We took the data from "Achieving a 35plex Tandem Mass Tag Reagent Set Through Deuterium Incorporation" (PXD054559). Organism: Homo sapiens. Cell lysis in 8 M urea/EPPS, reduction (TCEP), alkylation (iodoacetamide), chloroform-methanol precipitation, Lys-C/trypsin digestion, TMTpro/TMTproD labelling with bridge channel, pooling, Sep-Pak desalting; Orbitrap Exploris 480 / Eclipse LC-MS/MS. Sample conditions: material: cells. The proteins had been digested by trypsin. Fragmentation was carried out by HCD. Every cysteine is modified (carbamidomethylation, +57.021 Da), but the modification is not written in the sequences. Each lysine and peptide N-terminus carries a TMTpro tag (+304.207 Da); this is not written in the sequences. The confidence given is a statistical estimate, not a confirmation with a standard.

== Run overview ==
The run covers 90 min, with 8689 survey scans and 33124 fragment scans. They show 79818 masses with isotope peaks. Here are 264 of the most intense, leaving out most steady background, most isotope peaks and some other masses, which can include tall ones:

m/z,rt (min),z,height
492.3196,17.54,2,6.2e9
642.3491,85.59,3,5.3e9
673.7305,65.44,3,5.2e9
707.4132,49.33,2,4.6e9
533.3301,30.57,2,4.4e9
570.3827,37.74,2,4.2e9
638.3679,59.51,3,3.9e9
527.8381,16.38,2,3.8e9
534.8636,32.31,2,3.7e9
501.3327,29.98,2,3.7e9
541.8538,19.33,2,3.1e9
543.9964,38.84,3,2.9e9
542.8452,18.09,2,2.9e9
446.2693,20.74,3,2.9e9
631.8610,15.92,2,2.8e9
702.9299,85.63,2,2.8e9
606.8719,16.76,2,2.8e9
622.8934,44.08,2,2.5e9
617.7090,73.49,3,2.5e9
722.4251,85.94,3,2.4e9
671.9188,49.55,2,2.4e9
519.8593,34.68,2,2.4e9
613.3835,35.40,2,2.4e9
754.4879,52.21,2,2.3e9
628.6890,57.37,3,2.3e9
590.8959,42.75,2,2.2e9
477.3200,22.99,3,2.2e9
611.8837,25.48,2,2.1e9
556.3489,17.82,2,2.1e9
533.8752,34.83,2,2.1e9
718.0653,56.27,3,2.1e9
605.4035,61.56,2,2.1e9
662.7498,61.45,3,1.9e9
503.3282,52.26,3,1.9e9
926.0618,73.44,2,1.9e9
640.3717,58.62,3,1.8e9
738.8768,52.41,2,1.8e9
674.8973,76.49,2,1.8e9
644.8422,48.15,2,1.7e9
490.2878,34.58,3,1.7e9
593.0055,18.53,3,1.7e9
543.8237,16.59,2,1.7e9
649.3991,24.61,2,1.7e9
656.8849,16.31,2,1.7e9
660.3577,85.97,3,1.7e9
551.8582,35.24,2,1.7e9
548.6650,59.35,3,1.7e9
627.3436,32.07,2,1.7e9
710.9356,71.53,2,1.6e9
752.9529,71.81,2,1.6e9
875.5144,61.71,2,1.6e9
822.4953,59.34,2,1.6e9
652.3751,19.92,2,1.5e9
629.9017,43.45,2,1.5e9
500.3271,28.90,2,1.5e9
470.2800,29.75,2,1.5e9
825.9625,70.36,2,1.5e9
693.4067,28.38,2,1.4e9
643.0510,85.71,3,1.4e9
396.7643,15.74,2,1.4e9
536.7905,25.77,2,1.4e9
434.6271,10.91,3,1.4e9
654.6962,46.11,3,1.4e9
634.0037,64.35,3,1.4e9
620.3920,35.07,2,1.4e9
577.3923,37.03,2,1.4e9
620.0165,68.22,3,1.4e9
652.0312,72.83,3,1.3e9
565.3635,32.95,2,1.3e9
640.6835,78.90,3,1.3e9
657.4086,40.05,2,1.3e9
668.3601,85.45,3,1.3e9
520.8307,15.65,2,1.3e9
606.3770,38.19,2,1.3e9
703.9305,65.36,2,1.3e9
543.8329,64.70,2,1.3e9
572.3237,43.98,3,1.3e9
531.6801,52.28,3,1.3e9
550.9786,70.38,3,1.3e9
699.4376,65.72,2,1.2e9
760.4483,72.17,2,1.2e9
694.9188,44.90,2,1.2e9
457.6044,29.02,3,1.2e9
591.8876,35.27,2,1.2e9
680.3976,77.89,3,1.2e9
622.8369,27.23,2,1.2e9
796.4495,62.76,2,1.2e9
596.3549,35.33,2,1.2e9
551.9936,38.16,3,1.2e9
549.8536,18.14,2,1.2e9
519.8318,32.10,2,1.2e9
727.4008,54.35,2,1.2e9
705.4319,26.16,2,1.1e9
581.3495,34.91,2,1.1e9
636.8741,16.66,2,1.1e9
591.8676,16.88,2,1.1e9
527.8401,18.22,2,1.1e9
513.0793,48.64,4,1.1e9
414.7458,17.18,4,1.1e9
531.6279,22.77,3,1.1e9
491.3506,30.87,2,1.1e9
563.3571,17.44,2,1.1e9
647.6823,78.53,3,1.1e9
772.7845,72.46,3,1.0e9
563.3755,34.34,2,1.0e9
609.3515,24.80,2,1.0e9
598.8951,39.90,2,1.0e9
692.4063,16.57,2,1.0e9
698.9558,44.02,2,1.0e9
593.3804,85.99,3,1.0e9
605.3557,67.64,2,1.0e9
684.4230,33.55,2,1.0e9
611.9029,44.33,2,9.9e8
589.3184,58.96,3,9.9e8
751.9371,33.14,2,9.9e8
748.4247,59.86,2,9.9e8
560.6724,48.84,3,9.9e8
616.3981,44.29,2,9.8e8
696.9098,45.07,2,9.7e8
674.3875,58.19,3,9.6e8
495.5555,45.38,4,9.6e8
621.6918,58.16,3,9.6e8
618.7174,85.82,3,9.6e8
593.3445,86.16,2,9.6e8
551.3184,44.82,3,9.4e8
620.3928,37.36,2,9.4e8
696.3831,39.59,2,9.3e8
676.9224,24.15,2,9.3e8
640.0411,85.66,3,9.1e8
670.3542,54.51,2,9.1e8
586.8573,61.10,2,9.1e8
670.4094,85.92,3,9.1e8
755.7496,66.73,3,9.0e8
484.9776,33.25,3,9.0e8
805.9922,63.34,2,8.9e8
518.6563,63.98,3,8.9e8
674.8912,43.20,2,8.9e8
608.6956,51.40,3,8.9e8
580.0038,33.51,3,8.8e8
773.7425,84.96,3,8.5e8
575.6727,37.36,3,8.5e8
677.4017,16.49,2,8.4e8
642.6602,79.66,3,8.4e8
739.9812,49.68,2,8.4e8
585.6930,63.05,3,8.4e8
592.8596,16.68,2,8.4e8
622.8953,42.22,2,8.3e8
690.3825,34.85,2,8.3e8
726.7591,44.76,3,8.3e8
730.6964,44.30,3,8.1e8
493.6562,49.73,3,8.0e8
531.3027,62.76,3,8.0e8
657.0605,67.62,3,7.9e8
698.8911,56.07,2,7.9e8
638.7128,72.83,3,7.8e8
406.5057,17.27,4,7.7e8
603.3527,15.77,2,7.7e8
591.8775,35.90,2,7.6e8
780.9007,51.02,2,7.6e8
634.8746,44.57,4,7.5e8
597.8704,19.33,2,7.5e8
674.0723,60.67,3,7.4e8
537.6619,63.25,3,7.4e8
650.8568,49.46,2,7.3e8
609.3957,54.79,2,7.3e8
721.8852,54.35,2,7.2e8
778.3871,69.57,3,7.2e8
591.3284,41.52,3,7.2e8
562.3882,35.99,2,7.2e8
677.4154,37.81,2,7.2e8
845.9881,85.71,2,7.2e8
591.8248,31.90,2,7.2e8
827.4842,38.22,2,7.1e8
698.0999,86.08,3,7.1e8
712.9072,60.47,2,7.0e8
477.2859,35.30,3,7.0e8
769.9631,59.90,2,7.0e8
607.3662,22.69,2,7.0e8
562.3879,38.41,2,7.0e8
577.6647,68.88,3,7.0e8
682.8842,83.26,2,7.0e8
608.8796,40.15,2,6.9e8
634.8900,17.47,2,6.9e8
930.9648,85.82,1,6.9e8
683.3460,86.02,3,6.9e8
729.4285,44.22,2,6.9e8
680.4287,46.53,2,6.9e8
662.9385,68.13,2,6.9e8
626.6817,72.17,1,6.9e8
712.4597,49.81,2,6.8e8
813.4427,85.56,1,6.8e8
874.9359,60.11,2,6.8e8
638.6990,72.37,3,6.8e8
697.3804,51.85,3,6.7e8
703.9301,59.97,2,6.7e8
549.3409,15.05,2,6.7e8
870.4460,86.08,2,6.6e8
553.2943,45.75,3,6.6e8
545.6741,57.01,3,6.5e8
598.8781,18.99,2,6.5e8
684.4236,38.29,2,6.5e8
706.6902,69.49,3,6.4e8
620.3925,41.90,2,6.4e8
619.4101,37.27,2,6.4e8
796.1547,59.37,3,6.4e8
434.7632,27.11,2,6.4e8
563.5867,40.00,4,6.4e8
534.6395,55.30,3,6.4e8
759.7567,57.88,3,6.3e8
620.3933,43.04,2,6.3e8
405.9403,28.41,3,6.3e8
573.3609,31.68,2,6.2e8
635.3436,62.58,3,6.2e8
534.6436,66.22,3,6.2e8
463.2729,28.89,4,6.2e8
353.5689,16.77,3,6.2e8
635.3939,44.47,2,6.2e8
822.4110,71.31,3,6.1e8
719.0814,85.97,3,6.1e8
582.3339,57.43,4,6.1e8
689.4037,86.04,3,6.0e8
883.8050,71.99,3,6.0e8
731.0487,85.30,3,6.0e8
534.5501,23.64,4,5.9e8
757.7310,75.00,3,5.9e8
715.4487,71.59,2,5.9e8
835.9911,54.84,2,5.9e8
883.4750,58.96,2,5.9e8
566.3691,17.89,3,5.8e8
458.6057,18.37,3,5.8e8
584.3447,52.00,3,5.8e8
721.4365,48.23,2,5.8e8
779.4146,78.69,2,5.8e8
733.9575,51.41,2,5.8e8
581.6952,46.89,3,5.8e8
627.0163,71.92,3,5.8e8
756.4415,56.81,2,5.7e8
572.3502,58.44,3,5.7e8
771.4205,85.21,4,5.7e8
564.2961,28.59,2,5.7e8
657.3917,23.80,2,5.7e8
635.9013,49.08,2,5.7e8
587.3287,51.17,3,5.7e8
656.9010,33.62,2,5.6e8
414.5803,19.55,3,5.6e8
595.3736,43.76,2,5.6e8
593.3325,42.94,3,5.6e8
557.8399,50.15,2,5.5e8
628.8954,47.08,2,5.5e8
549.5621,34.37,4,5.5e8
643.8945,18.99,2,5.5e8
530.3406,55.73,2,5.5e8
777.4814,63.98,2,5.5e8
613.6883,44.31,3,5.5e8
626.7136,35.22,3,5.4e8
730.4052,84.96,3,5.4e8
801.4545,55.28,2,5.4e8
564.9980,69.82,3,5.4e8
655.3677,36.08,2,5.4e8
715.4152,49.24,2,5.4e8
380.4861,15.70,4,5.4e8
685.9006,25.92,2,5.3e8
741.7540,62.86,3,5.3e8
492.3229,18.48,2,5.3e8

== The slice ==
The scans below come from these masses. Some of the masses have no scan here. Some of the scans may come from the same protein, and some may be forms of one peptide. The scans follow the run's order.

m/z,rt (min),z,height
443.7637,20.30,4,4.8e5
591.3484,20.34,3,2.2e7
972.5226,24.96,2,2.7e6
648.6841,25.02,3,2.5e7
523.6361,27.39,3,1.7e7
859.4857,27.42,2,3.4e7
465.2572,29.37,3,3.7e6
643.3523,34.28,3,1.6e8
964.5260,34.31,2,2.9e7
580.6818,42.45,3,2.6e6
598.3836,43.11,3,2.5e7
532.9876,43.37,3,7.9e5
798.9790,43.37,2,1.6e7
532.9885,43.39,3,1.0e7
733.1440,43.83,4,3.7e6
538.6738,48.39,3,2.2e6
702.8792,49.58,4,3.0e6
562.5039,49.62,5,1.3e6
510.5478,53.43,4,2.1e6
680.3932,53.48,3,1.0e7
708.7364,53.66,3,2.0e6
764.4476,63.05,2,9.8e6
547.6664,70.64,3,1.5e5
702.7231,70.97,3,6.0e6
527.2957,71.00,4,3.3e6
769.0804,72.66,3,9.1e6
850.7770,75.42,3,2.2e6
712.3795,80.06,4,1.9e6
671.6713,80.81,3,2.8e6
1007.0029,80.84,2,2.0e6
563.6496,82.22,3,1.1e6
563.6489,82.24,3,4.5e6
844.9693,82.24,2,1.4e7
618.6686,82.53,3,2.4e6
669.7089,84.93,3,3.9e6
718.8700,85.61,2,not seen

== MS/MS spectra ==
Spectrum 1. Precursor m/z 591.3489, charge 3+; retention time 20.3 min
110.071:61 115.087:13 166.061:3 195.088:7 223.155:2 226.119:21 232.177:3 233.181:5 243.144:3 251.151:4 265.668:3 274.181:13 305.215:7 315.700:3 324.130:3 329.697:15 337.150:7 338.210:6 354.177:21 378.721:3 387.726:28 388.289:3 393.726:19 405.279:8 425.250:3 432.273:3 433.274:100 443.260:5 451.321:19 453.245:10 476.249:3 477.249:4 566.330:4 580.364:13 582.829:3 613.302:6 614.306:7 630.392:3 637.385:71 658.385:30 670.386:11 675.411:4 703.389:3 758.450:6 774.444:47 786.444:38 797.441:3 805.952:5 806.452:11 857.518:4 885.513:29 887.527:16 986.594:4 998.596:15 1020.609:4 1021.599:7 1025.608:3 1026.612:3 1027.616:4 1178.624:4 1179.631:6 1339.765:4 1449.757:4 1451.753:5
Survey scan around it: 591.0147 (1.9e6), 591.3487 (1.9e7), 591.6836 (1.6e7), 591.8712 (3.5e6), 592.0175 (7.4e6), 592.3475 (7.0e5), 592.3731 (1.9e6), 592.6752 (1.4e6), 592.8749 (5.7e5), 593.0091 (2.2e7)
Top candidate: QPQQVIHGEK - 99%
Fragment ions: 110.071 = H immonium, 195.088 = internal HG, 223.155 = internal IH-CO, 226.119 = internal PQ, 251.151 = internal IH, 305.215 = whole tag, 324.130 = internal HGE, 354.177 = internal PQQ, 378.721 = y4-H2O 2+, 387.726 = y4 2+, 405.279 = a1, 433.274 = b1, 451.321 = y1, 453.245 = internal PQQV, 566.330 = internal PQQVI, 580.364 = y2, 630.392 = a3, 637.385 = y3, 658.385 = b3, 670.386 = y9 2+, 703.389 = internal PQQVIH, 758.450 = a4, 774.444 = y4, 786.444 = b4, 857.518 = a5, 885.513 = b5, 887.527 = y5, 986.594 = y6, 998.596 = b6, 1339.765 = y9

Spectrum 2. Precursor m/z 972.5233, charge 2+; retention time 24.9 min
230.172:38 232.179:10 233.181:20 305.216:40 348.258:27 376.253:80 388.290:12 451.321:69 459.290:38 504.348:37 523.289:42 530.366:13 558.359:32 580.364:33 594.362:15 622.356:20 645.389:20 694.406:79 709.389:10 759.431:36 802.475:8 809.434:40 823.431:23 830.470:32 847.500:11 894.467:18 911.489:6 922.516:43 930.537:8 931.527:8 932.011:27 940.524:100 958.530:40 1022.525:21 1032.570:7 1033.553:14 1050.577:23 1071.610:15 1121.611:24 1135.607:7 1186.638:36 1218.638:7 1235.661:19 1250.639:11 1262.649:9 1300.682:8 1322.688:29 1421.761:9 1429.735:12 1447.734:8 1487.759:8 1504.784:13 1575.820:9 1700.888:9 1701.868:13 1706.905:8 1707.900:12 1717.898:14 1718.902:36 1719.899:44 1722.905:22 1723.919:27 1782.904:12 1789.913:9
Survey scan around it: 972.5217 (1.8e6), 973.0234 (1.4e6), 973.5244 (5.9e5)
Top candidate: AM(+15.99)VSNAQLDNEK - 99%
Fragment ions: 305.216 = whole tag, 348.258 = a1, 376.253 = b1, 451.321 = y1, 459.290 = b2-CH4SO, 523.289 = b2, 558.359 = b3-CH4SO, 580.364 = y2, 594.362 = a3, 622.356 = b3, 645.389 = b4-CH4SO, 694.406 = y3, 709.389 = b4, 759.431 = b5-CH4SO, 809.434 = y4, 823.431 = b5, 830.470 = b6-CH4SO, 894.467 = b6, 922.516 = y5, 940.524 = precursor-CH4SO 2+, 958.530 = b7-CH4SO, 1022.525 = b7, 1032.570 = y6-H2O, 1033.553 = y6-NH3, 1050.577 = y6, 1071.610 = b8-CH4SO, 1121.611 = y7, 1135.607 = b8, 1186.638 = b9-CH4SO, 1218.638 = y8-NH3, 1235.661 = y8, 1250.639 = b9, 1300.682 = b10-CH4SO, 1322.688 = y9, 1421.761 = y10, 1429.735 = b11-CH4SO

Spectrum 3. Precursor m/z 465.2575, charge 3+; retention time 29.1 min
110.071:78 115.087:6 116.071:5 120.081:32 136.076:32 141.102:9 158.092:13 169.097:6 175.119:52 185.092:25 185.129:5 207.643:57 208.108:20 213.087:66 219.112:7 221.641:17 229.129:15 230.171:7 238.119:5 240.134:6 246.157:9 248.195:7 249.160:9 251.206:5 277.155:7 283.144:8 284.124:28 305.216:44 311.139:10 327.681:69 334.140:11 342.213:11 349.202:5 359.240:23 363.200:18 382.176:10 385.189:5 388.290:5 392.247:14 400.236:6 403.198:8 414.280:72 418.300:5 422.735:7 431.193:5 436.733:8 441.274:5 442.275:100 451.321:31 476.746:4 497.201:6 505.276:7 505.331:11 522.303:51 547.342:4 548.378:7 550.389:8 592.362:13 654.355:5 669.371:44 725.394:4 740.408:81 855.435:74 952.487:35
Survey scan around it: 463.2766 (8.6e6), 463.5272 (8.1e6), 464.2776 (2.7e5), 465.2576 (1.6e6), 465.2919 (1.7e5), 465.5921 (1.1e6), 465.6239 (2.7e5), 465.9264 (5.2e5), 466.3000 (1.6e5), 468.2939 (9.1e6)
Top candidate: HPDAFYLAR - 99%
Fragment ions: 110.071 = H immonium, 120.081 = F immonium, 136.076 = Y immonium, 158.092 = y1-NH3, 175.119 = y1, 185.092 = internal PD-CO, 185.129 = internal LA, 213.087 = internal PD, 219.112 = internal AF, 221.641 = b1 2+, 229.129 = y2-NH3, 246.157 = y2, 249.160 = internal YL-CO, 277.155 = internal YL, 283.144 = internal FY-CO, 284.124 = internal PDA, 305.216 = whole tag, 311.139 = internal FY, 327.681 = b3 2+, 334.140 = internal DAF, 342.213 = y3-NH3, 359.240 = y3, 363.200 = b4 2+, 382.176 = internal AFY, 414.280 = a1, 431.193 = internal PDAF, 436.733 = b5 2+, 442.275 = b1, 476.746 = y8 2+, 497.201 = internal DAFY, 505.276 = y4-NH3, 522.303 = y4, 654.355 = b3, 669.371 = y5, 725.394 = b4, 740.408 = y6, 855.435 = y7, 952.487 = y8

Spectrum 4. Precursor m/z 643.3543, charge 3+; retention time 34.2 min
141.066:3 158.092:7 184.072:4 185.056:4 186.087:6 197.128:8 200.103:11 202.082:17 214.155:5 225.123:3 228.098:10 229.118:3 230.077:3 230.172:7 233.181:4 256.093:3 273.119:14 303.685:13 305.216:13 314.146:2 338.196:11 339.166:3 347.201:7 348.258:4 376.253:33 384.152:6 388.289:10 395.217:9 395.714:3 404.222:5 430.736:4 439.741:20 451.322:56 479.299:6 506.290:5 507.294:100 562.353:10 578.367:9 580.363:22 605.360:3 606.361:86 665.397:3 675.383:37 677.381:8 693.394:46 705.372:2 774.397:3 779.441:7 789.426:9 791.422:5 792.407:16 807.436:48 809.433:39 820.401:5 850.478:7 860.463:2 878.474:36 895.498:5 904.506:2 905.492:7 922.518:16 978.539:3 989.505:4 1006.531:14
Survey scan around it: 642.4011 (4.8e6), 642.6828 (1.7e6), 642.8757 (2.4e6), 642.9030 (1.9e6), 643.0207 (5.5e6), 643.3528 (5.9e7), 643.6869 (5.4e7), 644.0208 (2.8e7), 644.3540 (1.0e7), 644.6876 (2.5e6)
Against scan 2, the neutral mass is about 15.99 Da lighter. Shared peaks include scan 2's b1, y1, y2, y4 and y5. Shifted by that mass: scan 2's b2 to 507.294, b3 to 606.361, b4 to 693.394, b5 to 807.436, b6 to 878.474.
Top candidate: AMVSNAQLDNEK - 99%
Fragment ions: 158.092 = internal NA-CO, 184.072 = internal SN-H2O, 186.087 = internal NA, 200.103 = internal AQ, 202.082 = internal SN, 229.118 = internal LD, 230.077 = internal DN, 273.119 = internal SNA, 305.216 = whole tag, 314.146 = internal NAQ, 348.258 = a1, 376.253 = b1, 451.322 = y1, 479.299 = a2, 507.294 = b2, 562.353 = y2-H2O, 578.367 = a3, 580.363 = y2, 606.361 = b3, 665.397 = a4, 675.383 = b4-H2O, 677.381 = y3-NH3, 693.394 = b4, 779.441 = a5, 789.426 = b5-H2O, 791.422 = y4-H2O, 792.407 = y4-NH3, 807.436 = b5, 809.433 = y4, 850.478 = a6, 860.463 = b6-H2O, 878.474 = b6, 904.506 = y5-H2O, 905.492 = y5-NH3, 922.518 = y5, 978.539 = a7, 989.505 = b7-NH3, 1006.531 = b7

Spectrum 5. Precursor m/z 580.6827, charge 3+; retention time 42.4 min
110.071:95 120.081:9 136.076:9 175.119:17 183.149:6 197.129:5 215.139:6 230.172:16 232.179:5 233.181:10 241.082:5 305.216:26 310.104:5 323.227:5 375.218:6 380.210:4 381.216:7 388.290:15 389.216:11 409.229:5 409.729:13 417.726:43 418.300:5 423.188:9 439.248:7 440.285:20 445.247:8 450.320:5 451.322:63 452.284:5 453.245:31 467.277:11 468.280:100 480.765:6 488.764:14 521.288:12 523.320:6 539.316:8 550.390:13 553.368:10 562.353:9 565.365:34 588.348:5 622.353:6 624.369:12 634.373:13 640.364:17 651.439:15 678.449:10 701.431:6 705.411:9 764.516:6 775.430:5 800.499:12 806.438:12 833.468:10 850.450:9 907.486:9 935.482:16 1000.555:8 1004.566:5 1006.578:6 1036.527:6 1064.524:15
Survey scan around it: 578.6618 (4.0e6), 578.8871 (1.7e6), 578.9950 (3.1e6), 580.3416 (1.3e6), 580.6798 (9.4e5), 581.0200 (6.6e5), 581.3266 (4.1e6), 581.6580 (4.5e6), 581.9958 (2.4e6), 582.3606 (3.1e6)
Top candidate: no peptide assigned

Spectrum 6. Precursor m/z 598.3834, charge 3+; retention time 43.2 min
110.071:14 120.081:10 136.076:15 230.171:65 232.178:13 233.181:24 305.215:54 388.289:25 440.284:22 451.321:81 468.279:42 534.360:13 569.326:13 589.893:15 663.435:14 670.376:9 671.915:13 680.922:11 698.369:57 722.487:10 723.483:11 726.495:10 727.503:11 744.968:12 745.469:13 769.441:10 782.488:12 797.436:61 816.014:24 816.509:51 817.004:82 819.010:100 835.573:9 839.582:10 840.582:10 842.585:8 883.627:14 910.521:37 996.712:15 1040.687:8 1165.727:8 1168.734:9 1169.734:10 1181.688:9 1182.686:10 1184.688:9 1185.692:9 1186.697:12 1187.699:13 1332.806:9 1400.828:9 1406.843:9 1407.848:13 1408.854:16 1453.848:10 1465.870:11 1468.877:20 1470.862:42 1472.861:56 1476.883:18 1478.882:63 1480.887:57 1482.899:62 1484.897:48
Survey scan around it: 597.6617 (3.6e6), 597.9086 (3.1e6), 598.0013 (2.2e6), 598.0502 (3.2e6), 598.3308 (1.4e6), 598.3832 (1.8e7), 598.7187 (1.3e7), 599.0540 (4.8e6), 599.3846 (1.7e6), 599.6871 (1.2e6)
Top candidate: YLSEKLK - 35% or LEEVKLK, carrying a sodium ion in place of a proton (+21.982 Da) at an undetermined site - 20%
Different peptides fit this precursor.
Fragment ions (best match): 136.076 = Y immonium, 305.215 = whole tag, 440.284 = a1, 451.321 = y1, 468.279 = b1, 663.435 = y6 2+, 671.915 = b6 2+, 769.441 = a4, 797.436 = b4, 996.712 = y3

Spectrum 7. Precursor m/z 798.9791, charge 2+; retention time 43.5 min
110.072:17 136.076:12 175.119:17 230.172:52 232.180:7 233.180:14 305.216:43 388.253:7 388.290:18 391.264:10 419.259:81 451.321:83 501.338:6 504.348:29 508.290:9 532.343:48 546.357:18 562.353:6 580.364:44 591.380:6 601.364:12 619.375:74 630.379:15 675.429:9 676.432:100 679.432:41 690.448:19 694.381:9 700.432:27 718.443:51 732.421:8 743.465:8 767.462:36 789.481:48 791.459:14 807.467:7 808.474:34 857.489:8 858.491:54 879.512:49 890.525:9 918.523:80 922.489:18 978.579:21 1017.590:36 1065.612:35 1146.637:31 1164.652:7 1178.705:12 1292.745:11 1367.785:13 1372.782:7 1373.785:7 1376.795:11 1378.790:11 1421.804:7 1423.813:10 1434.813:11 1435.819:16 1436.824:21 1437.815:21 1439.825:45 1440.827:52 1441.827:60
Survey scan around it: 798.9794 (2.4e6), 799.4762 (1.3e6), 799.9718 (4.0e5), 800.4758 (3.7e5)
Top candidate: NISVAEVEK - 99%
Fragment ions: 305.216 = whole tag, 391.264 = a1, 419.259 = b1, 451.321 = y1, 504.348 = a2, 532.343 = b2, 562.353 = y2-H2O, 580.364 = y2, 591.380 = a3, 601.364 = b3-H2O, 619.375 = b3, 679.432 = y3, 690.448 = a4, 700.432 = b4-H2O, 718.443 = b4, 789.481 = b5, 808.474 = y4, 879.512 = y5, 890.525 = a6, 918.523 = b6, 978.579 = y6, 1017.590 = b7, 1065.612 = y7, 1146.637 = b8, 1178.705 = y8

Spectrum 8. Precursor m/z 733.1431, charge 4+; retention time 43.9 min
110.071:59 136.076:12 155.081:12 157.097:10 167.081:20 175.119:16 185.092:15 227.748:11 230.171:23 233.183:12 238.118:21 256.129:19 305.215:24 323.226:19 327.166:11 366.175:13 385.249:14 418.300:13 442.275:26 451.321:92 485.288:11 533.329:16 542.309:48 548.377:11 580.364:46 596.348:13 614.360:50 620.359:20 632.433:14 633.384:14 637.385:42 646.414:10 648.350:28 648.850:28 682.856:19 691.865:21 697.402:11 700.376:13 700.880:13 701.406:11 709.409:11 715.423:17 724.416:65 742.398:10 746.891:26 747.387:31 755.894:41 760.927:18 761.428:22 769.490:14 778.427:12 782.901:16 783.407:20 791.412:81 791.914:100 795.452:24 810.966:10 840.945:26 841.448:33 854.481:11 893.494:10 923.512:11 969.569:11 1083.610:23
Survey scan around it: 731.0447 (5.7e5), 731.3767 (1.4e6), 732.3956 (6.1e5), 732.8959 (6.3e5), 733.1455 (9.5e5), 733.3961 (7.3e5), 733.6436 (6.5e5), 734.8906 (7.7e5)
Top candidate: LTIHAENPDSQAVPSAAGAASGEK - 99%
Fragment ions: 110.071 = H immonium, 157.097 = internal PS-CO, 167.081 = internal PS-H2O, 185.092 = internal PS, 238.118 = internal PSA-H2O, 256.129 = internal PSA, 305.215 = whole tag, 327.166 = internal PSAA, 385.249 = b4 2+, 418.300 = b1, 451.321 = y1, 485.288 = b6 2+, 542.309 = b7 2+, 580.364 = y2, 620.359 = y3-NH3, 632.433 = b3, 637.385 = y3, 648.350 = b9 2+, 648.850 = b9 2+ isotope, 682.856 = b10-H2O 2+, 691.865 = b10 2+, 724.416 = y4, 746.891 = b11-H2O 2+, 747.387 = b11-NH3 2+, 755.894 = b11 2+, 769.490 = b4, 778.427 = y5-NH3, 782.901 = b12-NH3 2+, 783.407 = b12-NH3 2+ isotope, 791.412 = b12 2+, 791.914 = b12 2+ isotope, 795.452 = y5, 840.945 = b13 2+, 841.448 = b13 2+ isotope, 923.512 = y7, 969.569 = b6, 1083.610 = b7

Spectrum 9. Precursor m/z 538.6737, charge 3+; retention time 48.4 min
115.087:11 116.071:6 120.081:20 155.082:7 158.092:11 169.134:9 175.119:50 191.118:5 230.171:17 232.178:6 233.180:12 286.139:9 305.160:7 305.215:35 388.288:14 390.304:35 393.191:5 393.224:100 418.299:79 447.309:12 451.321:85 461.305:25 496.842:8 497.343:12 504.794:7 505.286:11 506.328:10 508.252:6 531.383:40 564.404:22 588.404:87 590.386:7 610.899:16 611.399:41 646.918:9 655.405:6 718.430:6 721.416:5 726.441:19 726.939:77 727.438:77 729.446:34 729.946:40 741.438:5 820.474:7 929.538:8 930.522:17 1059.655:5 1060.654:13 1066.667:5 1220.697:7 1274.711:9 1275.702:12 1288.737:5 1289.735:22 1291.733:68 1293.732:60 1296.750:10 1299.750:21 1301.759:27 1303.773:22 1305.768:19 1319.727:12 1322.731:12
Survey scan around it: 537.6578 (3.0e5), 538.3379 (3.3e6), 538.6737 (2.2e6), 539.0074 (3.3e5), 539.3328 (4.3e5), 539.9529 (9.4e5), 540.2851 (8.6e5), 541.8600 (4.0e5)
Top candidate: GKVVIDAFR via the M+1 peak - 95%
Fragment ions: 120.081 = F immonium, 158.092 = y1-NH3, 175.119 = y1, 305.160 = y2-NH3, 305.215 = whole tag, 393.224 = y3, 447.309 = b3 2+, 496.842 = b4 2+, 497.343 = b4 2+ isotope, 508.252 = y4, 610.899 = b6 2+, 611.399 = b6 2+ isotope

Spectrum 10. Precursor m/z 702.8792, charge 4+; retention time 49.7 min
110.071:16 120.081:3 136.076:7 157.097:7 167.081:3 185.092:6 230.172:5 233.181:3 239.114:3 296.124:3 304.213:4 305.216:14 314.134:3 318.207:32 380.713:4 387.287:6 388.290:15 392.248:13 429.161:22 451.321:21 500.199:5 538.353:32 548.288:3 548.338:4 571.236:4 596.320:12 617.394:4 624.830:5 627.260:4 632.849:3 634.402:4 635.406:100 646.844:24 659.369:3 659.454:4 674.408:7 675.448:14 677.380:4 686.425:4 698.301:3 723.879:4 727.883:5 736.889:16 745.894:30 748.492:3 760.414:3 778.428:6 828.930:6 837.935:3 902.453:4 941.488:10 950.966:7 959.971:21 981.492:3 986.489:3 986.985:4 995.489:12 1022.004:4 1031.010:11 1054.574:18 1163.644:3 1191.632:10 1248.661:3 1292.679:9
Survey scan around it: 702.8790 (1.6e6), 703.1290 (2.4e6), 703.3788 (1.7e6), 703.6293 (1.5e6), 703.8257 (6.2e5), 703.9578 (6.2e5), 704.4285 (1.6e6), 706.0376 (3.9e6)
Top candidate: SPSTTYLHTPTPSEDAAIPSK - 99%
Fragment ions: 110.071 = H immonium, 136.076 = Y immonium, 157.097 = internal PS-CO, 167.081 = internal PS-H2O, 185.092 = internal PS, 239.114 = internal HT, 296.124 = internal PSE-H2O, 305.216 = whole tag, 314.134 = internal PSE, 318.207 = y3 2+, 392.248 = b1, 429.161 = internal PSED, 451.321 = y1, 500.199 = internal PSEDA, 538.353 = y2, 548.338 = a3, 571.236 = internal PSEDAA, 596.320 = b8 2+, 617.394 = y3-H2O, 627.260 = internal PTPSED, 635.406 = y3, 646.844 = b9 2+, 659.369 = b4-H2O, 677.380 = b4, 736.889 = b11-H2O 2+, 745.894 = b11 2+, 748.492 = y4, 760.414 = b5-H2O, 778.428 = b5, 828.930 = b13-H2O 2+, 837.935 = b13 2+, 902.453 = b14 2+, 941.488 = b6, 950.966 = b15-H2O 2+, 959.971 = b15 2+, 986.489 = b16-H2O 2+, 986.985 = b16-H2O 2+ isotope, 995.489 = b16 2+, 1022.004 = b17-H2O 2+, 1031.010 = b17 2+, 1054.574 = b7, 1163.644 = a8, 1191.632 = b8, 1292.679 = b9

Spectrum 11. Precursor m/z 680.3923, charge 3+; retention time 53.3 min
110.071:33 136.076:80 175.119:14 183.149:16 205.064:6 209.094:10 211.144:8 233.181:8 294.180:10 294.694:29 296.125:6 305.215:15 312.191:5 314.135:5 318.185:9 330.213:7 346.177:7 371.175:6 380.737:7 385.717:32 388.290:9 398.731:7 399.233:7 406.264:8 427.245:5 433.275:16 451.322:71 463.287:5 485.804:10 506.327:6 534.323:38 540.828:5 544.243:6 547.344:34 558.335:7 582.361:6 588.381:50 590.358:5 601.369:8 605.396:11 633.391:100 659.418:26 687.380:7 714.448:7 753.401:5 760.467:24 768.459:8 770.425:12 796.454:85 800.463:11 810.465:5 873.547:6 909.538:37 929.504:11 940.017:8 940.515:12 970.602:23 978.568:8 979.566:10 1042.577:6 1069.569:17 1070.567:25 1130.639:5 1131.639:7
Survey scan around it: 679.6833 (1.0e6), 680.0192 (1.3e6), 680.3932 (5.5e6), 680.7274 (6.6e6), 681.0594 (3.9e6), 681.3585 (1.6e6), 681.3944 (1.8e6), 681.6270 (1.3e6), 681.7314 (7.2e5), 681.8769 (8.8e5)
Top candidate: TGAVYLCPLTAHK - 99%
Fragment ions: 110.071 = H immonium, 136.076 = Y immonium, 183.149 = internal PL-CO, 211.144 = internal PL, 294.180 = internal PLT-H2O, 294.694 = y2 2+, 305.215 = whole tag, 312.191 = internal PLT, 330.213 = y3 2+, 371.175 = internal LCP, 380.737 = y4 2+, 406.264 = b1, 451.322 = y1, 463.287 = b2, 485.804 = y6 2+, 506.327 = a3, 534.323 = b3, 588.381 = y2, 605.396 = a4, 633.391 = b4, 659.418 = y3, 760.467 = y4, 768.459 = a5, 796.454 = b5, 873.547 = y5, 909.538 = b6, 970.602 = y6, 1069.569 = b7, 1130.639 = y7, 1131.639 = y7 isotope

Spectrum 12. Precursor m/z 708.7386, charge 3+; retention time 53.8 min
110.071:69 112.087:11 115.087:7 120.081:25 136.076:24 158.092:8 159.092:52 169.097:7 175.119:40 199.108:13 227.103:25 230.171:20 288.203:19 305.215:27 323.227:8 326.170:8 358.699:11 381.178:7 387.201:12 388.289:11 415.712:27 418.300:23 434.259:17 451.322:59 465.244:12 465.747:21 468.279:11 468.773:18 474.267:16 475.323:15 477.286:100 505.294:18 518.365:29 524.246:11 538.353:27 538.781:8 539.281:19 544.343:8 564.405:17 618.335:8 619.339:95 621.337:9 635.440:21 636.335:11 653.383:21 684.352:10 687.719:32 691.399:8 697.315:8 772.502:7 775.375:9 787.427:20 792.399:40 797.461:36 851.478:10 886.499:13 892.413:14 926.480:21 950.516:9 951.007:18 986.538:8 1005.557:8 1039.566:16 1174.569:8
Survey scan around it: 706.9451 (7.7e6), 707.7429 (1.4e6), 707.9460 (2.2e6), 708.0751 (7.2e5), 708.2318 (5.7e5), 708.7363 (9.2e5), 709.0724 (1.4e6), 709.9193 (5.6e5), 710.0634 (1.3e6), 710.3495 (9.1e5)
Top candidate: EAMHGVFLYHAIK - 99%
Fragment ions: 110.071 = H immonium, 120.081 = F immonium, 136.076 = Y immonium, 305.215 = whole tag, 387.201 = b4 2+, 415.712 = b5 2+, 434.259 = b1, 451.322 = y1, 465.244 = b6 2+, 505.294 = b2, 538.781 = b7 2+, 564.405 = y2, 635.440 = y3, 636.335 = b3, 772.502 = y4

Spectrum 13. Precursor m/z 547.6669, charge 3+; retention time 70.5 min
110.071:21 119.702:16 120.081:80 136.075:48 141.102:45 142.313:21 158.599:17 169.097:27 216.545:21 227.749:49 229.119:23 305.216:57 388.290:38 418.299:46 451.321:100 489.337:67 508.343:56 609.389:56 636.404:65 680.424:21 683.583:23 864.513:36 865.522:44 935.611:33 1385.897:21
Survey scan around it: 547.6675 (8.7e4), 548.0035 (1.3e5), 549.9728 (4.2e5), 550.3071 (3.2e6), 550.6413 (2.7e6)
Top candidate: LAFIDPATGK - 99%
Fragment ions: 120.081 = F immonium, 141.102 = internal PA-CO, 169.097 = internal PA, 229.119 = internal ID, 305.216 = whole tag, 418.299 = b1, 451.321 = y1, 489.337 = b2, 508.343 = y2, 609.389 = y3, 636.404 = b3, 680.424 = y4, 864.513 = b5

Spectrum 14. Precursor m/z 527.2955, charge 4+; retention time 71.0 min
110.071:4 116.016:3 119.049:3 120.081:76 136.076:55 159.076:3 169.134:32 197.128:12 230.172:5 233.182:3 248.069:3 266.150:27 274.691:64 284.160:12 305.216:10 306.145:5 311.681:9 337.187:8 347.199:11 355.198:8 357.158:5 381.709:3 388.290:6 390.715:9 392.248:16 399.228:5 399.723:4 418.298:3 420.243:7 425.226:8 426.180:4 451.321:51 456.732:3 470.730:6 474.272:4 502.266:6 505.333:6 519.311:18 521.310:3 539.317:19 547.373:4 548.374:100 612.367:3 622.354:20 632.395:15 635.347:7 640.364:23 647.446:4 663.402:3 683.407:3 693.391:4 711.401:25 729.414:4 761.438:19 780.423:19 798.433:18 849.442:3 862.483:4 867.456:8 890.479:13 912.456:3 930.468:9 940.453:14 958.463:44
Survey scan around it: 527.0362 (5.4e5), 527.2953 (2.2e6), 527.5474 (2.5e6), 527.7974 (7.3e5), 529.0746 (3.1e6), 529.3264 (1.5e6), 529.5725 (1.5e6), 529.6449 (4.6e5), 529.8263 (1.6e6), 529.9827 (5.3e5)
Top candidate: SFTASCPVSAFVPK - 99%
Fragment ions: 120.081 = F immonium, 159.076 = internal AS, 169.134 = internal PV-CO, 197.128 = internal PV, 248.069 = internal SC, 266.150 = internal PVS-H2O, 274.691 = y2 2+, 284.160 = internal PVS, 305.216 = whole tag, 306.145 = internal SAF, 355.198 = internal PVSA, 357.158 = internal CPV, 392.248 = b1, 451.321 = y1, 502.266 = internal PVSAF, 521.310 = b2-H2O, 539.317 = b2, 548.374 = y2, 612.367 = a3, 622.354 = b3-H2O, 640.364 = b3, 647.446 = y3, 683.407 = a4, 693.391 = b4-H2O, 711.401 = b4, 780.423 = b5-H2O, 798.433 = b5, 930.468 = a6, 940.453 = b6-H2O, 958.463 = b6

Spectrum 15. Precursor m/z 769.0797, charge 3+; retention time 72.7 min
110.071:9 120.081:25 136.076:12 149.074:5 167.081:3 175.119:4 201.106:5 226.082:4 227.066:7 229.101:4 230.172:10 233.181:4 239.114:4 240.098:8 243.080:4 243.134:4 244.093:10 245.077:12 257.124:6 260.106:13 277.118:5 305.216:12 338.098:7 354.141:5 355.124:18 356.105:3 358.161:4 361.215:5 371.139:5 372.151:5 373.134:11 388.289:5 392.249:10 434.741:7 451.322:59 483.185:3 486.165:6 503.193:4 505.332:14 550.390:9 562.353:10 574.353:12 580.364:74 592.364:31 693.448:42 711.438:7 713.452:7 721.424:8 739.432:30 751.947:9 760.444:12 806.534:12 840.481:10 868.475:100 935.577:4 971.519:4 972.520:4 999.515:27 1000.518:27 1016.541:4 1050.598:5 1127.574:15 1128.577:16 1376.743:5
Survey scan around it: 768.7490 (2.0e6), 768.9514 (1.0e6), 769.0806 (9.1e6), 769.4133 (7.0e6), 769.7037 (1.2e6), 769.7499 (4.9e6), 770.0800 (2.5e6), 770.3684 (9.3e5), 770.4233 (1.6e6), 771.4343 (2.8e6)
Top candidate: SLSFEMQQDELIEK - 99%
Fragment ions: 120.081 = F immonium, 227.066 = internal DE-H2O, 243.134 = internal EL, 244.093 = internal QD, 245.077 = internal DE, 257.124 = internal QQ, 260.106 = internal MQ, 277.118 = internal FE, 305.216 = whole tag, 355.124 = internal QDE-H2O, 358.161 = internal DEL, 372.151 = internal QQD, 373.134 = internal QDE, 392.249 = b1, 451.322 = y1, 503.193 = internal MQQD, 505.332 = b2, 562.353 = y2-H2O, 574.353 = b3-H2O, 580.364 = y2, 592.364 = b3, 693.448 = y3, 711.438 = a4, 721.424 = b4-H2O, 739.432 = b4, 806.534 = y4, 840.481 = a5, 868.475 = b5, 935.577 = y5, 971.519 = a6, 972.520 = a6 isotope, 999.515 = b6, 1000.518 = b6 isotope, 1050.598 = y6, 1127.574 = b7, 1128.577 = b7 isotope

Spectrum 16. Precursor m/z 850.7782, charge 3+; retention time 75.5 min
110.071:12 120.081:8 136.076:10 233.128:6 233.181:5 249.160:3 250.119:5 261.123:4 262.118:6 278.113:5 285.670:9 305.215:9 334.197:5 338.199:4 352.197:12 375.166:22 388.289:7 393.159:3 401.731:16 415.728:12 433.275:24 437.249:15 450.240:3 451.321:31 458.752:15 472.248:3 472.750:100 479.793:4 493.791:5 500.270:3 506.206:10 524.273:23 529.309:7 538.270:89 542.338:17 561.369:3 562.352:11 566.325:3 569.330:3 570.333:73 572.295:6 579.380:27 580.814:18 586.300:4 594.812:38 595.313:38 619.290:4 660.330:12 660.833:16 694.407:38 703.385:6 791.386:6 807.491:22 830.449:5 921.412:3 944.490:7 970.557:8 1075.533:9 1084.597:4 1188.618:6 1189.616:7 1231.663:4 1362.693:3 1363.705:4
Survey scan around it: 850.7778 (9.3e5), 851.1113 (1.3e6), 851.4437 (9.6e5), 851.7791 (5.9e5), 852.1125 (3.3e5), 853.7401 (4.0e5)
Top candidate: QHPYNMIMFNYLDQK - 99%
Fragment ions: 110.071 = H immonium, 120.081 = F immonium, 136.076 = Y immonium, 233.128 = internal PY-CO, 250.119 = internal YN-CO, 261.123 = internal PY, 262.118 = internal FN, 278.113 = internal YN, 285.670 = b2 2+, 305.215 = whole tag, 334.197 = b3 2+, 375.166 = internal PYN, 393.159 = internal MFN, 415.728 = b4 2+, 433.275 = b1, 451.321 = y1, 472.750 = b5 2+, 506.206 = internal PYNM, 538.270 = b6 2+, 542.338 = a2, 561.369 = y2-H2O, 562.352 = y2-NH3, 570.333 = b2, 579.380 = y2, 586.300 = b7-NH3 2+, 594.812 = b7 2+, 595.313 = b7 2+ isotope, 619.290 = internal PYNMI, 660.330 = b8 2+, 660.833 = b8 2+ isotope, 694.407 = y3, 807.491 = y4, 830.449 = b4, 944.490 = b5, 970.557 = y5, 1075.533 = b6, 1084.597 = y6, 1188.618 = b7, 1189.616 = b7 isotope, 1231.663 = y7

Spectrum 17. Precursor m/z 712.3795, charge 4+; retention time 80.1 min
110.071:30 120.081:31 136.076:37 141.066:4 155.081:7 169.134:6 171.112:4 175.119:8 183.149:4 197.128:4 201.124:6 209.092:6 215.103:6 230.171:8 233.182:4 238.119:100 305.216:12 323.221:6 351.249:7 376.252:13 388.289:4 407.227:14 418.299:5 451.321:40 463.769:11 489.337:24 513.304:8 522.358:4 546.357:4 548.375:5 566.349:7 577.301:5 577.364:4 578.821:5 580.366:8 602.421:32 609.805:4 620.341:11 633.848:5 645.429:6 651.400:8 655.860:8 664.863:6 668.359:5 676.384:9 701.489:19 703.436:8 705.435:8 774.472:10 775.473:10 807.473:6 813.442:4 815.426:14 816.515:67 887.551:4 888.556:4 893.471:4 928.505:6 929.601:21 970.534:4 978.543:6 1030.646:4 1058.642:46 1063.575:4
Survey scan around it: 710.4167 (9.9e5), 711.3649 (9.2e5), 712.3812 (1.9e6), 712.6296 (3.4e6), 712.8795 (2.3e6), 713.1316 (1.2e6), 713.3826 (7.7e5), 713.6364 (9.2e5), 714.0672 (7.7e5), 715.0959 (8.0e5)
Top candidate: none found

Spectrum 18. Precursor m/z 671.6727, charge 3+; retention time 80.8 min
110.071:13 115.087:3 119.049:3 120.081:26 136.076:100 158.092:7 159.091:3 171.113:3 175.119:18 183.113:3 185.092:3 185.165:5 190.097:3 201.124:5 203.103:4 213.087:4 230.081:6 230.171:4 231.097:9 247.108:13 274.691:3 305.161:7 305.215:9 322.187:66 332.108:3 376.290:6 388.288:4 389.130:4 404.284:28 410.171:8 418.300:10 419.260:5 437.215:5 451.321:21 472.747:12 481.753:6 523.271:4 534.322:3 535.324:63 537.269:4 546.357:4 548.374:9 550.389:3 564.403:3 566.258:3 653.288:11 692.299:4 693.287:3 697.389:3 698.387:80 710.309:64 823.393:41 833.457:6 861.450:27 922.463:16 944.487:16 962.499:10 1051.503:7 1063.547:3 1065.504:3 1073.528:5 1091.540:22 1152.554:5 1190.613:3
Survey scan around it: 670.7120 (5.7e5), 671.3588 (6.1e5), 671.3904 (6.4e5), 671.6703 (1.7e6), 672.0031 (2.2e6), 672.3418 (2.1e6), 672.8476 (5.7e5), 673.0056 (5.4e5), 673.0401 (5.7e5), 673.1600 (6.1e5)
Top candidate: VMYYTEVIGSEDFR - 99%
Fragment ions: 120.081 = F immonium, 136.076 = Y immonium, 158.092 = y1-NH3, 171.113 = internal IG, 175.119 = y1, 203.103 = internal TE-CO, 213.087 = internal TE-H2O, 231.097 = internal TE, 305.161 = y2-NH3, 305.215 = whole tag, 322.187 = y2, 332.108 = internal SED, 376.290 = a1, 389.130 = internal GSED, 404.284 = b1, 437.215 = y3, 535.324 = b2, 566.258 = y4, 653.288 = y5, 692.299 = y6-H2O, 693.287 = y6-NH3, 698.387 = b3, 710.309 = y6, 823.393 = y7, 833.457 = a4, 861.450 = b4, 922.463 = y8, 944.487 = b5-H2O, 962.499 = b5, 1051.503 = y9, 1063.547 = a6, 1073.528 = b6-H2O, 1091.540 = b6, 1152.554 = y10, 1190.613 = b7

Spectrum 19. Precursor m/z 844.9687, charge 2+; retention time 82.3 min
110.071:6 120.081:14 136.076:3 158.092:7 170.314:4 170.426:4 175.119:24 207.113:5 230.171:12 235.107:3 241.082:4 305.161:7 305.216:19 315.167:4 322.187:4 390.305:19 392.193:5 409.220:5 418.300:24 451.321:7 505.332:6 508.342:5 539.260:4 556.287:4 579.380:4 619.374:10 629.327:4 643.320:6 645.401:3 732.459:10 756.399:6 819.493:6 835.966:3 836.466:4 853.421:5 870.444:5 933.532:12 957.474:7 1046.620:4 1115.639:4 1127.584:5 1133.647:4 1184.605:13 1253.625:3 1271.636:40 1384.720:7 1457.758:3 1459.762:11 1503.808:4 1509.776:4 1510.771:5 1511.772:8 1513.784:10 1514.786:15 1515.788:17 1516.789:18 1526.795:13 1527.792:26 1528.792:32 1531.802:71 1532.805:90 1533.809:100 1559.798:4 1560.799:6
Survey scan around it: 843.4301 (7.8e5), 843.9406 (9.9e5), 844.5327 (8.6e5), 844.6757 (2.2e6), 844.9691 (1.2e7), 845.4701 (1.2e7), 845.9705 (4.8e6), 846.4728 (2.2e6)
Top candidate: ISGGLSNLSFSFR - 99%
Fragment ions: 120.081 = F immonium, 158.092 = y1-NH3, 175.119 = y1, 305.161 = y2-NH3, 305.216 = whole tag, 315.167 = internal LSN, 322.187 = y2, 390.305 = a1, 392.193 = y3-NH3, 409.220 = y3, 418.300 = b1, 505.332 = b2, 539.260 = y4-NH3, 556.287 = y4, 619.374 = b4, 643.320 = y5, 732.459 = b5, 756.399 = y6, 819.493 = b6, 835.966 = precursor-H2O 2+, 836.466 = precursor-H2O 2+ isotope, 853.421 = y7-NH3, 870.444 = y7, 933.532 = b7, 957.474 = y8, 1046.620 = b8, 1115.639 = b9-H2O, 1127.584 = y10, 1133.647 = b9, 1184.605 = y11, 1253.625 = y12-H2O, 1271.636 = y12

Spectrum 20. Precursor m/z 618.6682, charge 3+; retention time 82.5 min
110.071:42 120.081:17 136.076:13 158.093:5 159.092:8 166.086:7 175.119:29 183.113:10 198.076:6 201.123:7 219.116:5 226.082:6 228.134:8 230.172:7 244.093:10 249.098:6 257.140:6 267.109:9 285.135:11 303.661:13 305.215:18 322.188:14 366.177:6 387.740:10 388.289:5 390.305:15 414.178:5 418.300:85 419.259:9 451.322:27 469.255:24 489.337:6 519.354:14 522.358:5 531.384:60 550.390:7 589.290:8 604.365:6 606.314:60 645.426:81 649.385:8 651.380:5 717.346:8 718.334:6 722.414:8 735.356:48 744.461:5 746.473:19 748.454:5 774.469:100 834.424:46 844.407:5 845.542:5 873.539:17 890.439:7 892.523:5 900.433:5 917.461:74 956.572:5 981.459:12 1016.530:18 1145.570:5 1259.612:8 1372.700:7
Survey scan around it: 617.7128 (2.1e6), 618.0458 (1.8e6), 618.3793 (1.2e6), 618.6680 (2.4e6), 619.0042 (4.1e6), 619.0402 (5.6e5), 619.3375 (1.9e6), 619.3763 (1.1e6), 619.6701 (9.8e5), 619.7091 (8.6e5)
Top candidate: LLNEVM(+15.99)VEHFFR - 99%
Fragment ions: 110.071 = H immonium, 120.081 = F immonium, 158.093 = y1-NH3, 175.119 = y1, 226.082 = internal NE-H2O, 228.134 = internal LN, 244.093 = internal NE, 249.098 = internal EH-H2O, 257.140 = internal HF-CO, 267.109 = internal EH, 285.135 = internal HF, 303.661 = y4 2+, 305.215 = whole tag, 322.188 = y2, 366.177 = internal VEH, 390.305 = a1, 414.178 = internal EHF, 418.300 = b1, 469.255 = y3, 531.384 = b2, 589.290 = y4-NH3, 606.314 = y4, 645.426 = b3, 717.346 = y5-H2O, 718.334 = y5-NH3, 735.356 = y5, 746.473 = a4, 774.469 = b4, 834.424 = y6, 845.542 = a5, 873.539 = b5, 917.461 = y7-CH4SO, 956.572 = b6-CH4SO, 981.459 = y7, 1016.530 = y8-CH4SO, 1145.570 = y9-CH4SO, 1259.612 = y10-CH4SO, 1372.700 = y11-CH4SO

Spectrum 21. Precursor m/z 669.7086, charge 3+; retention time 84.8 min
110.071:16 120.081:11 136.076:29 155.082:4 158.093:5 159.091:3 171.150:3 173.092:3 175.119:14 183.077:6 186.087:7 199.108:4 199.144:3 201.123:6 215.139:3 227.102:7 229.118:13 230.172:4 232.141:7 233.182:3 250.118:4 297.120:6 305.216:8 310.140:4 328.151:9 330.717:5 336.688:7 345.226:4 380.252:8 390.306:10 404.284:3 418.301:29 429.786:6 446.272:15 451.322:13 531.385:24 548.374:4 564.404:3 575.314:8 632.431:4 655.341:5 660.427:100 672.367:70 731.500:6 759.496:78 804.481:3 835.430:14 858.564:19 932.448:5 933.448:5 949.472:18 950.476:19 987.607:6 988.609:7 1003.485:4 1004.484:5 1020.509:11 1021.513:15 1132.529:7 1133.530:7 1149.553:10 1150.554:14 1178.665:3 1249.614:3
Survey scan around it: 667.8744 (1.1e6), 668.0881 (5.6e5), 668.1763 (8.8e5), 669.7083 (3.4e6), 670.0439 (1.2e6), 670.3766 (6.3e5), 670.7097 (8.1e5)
Top candidate: IIEVVEANYPETLGR - 99%
Fragment ions: 136.076 = Y immonium, 158.093 = y1-NH3, 171.150 = internal VV-CO, 175.119 = y1, 186.087 = internal AN, 199.108 = internal PE-CO, 199.144 = internal VV, 201.123 = internal EV-CO, 215.139 = internal TL, 227.102 = internal PE, 229.118 = internal EV, 232.141 = y2, 305.216 = whole tag, 310.140 = internal PET-H2O, 328.151 = internal PET, 336.688 = y6 2+, 345.226 = y3, 390.306 = a1, 418.301 = b1, 446.272 = y4, 531.385 = b2, 575.314 = y5, 632.431 = a3, 655.341 = y6-NH3, 660.427 = b3, 672.367 = y6, 731.500 = a4, 759.496 = b4, 835.430 = y7, 858.564 = b5, 932.448 = y8-NH3, 933.448 = y8-NH3 isotope, 949.472 = y8, 950.476 = y8 isotope, 987.607 = b6, 988.609 = b6 isotope, 1003.485 = y9-NH3, 1004.484 = y9-NH3 isotope, 1020.509 = y9, 1021.513 = y9 isotope, 1132.529 = y10-NH3, 1133.530 = y10-NH3 isotope, 1149.553 = y10, 1150.554 = y10 isotope

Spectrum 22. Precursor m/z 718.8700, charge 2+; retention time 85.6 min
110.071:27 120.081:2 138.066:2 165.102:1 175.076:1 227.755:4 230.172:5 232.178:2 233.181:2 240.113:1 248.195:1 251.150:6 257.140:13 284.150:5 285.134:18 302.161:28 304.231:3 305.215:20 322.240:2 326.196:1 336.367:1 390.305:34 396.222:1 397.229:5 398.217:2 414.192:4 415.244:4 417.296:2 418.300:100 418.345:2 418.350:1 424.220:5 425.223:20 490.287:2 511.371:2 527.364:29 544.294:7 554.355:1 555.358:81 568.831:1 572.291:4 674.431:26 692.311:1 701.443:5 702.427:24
Top candidate: unknown

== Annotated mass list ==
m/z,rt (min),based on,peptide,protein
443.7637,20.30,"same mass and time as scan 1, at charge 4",QPQQVIHGEK,ITGA3
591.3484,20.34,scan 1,QPQQVIHGEK,ITGA3
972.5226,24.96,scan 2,AM(+15.99)VSNAQLDNEK,LRRFIP1 (or a close relative)
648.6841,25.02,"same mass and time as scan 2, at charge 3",AM(+15.99)VSNAQLDNEK,LRRFIP1 (or a close relative)
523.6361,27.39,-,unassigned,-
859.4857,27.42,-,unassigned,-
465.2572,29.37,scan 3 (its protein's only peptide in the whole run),HPDAFYLAR,MCRS1 (rests on one peptide)
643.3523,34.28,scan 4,AMVSNAQLDNEK,LRRFIP1 (or a close relative)
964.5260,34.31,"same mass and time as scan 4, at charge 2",AMVSNAQLDNEK,LRRFIP1 (or a close relative)
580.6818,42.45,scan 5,unassigned,-
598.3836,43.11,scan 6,YLSEKLK (only a guess),-
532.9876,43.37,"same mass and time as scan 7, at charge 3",NISVAEVEK,MTR
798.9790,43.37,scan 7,NISVAEVEK,MTR
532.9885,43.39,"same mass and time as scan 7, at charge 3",NISVAEVEK,MTR
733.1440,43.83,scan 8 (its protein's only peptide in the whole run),LTIHAENPDSQAVPSAAGAASGEK,MPDZ (rests on one peptide)
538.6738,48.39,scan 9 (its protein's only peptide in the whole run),GKVVIDAFR via the M+1 peak,PSMD14 (rests on one peptide)
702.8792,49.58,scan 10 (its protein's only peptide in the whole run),SPSTTYLHTPTPSEDAAIPSK,CHAF1A (rests on one peptide)
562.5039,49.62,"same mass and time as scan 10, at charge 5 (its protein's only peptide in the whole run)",SPSTTYLHTPTPSEDAAIPSK,CHAF1A (rests on one peptide)
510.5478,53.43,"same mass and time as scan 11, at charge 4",TGAVYLCPLTAHK,ITGA3
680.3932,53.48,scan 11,TGAVYLCPLTAHK,ITGA3
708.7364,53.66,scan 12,EAMHGVFLYHAIK,MTR
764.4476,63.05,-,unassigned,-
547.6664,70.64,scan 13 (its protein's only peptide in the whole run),LAFIDPATGK,BRWD1 (rests on one peptide)
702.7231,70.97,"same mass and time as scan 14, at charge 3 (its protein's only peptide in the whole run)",SFTASCPVSAFVPK,FAHD1 (rests on one peptide)
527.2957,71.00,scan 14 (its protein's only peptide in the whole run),SFTASCPVSAFVPK,FAHD1 (rests on one peptide)
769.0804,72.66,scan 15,SLSFEMQQDELIEK,IVNS1ABP
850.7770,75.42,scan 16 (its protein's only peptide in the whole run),QHPYNMIMFNYLDQK,RIGI (rests on one peptide)
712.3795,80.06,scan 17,unassigned,-
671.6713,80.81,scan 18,VMYYTEVIGSEDFR,SEC14L1
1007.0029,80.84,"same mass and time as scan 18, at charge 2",VMYYTEVIGSEDFR,SEC14L1
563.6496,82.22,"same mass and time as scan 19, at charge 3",ISGGLSNLSFSFR,MTR
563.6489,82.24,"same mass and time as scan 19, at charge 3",ISGGLSNLSFSFR,MTR
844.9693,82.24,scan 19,ISGGLSNLSFSFR,MTR
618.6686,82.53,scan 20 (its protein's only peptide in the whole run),LLNEVM(+15.99)VEHFFR,RMND5A (rests on one peptide)
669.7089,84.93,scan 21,IIEVVEANYPETLGR,SEC14L1
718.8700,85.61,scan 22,unassigned,-

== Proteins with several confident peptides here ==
- Scans 1 and 11: 2 peptides of Integrin alpha-3 (ITGA3, P26006). These scans cover residues 88-100 and 412-421 of its 1051 residues.
- Scans 7, 12 and 19: 3 peptides of Methionine synthase (MTR, Q99707). These scans cover residues 573-585, 592-604 and 1246-1254 of its 1265 residues.
- Scans 18 and 21: 2 peptides of SEC14-like protein 1 (SEC14L1, Q92503). These scans cover residues 417-431 and 668-681 of its 715 residues.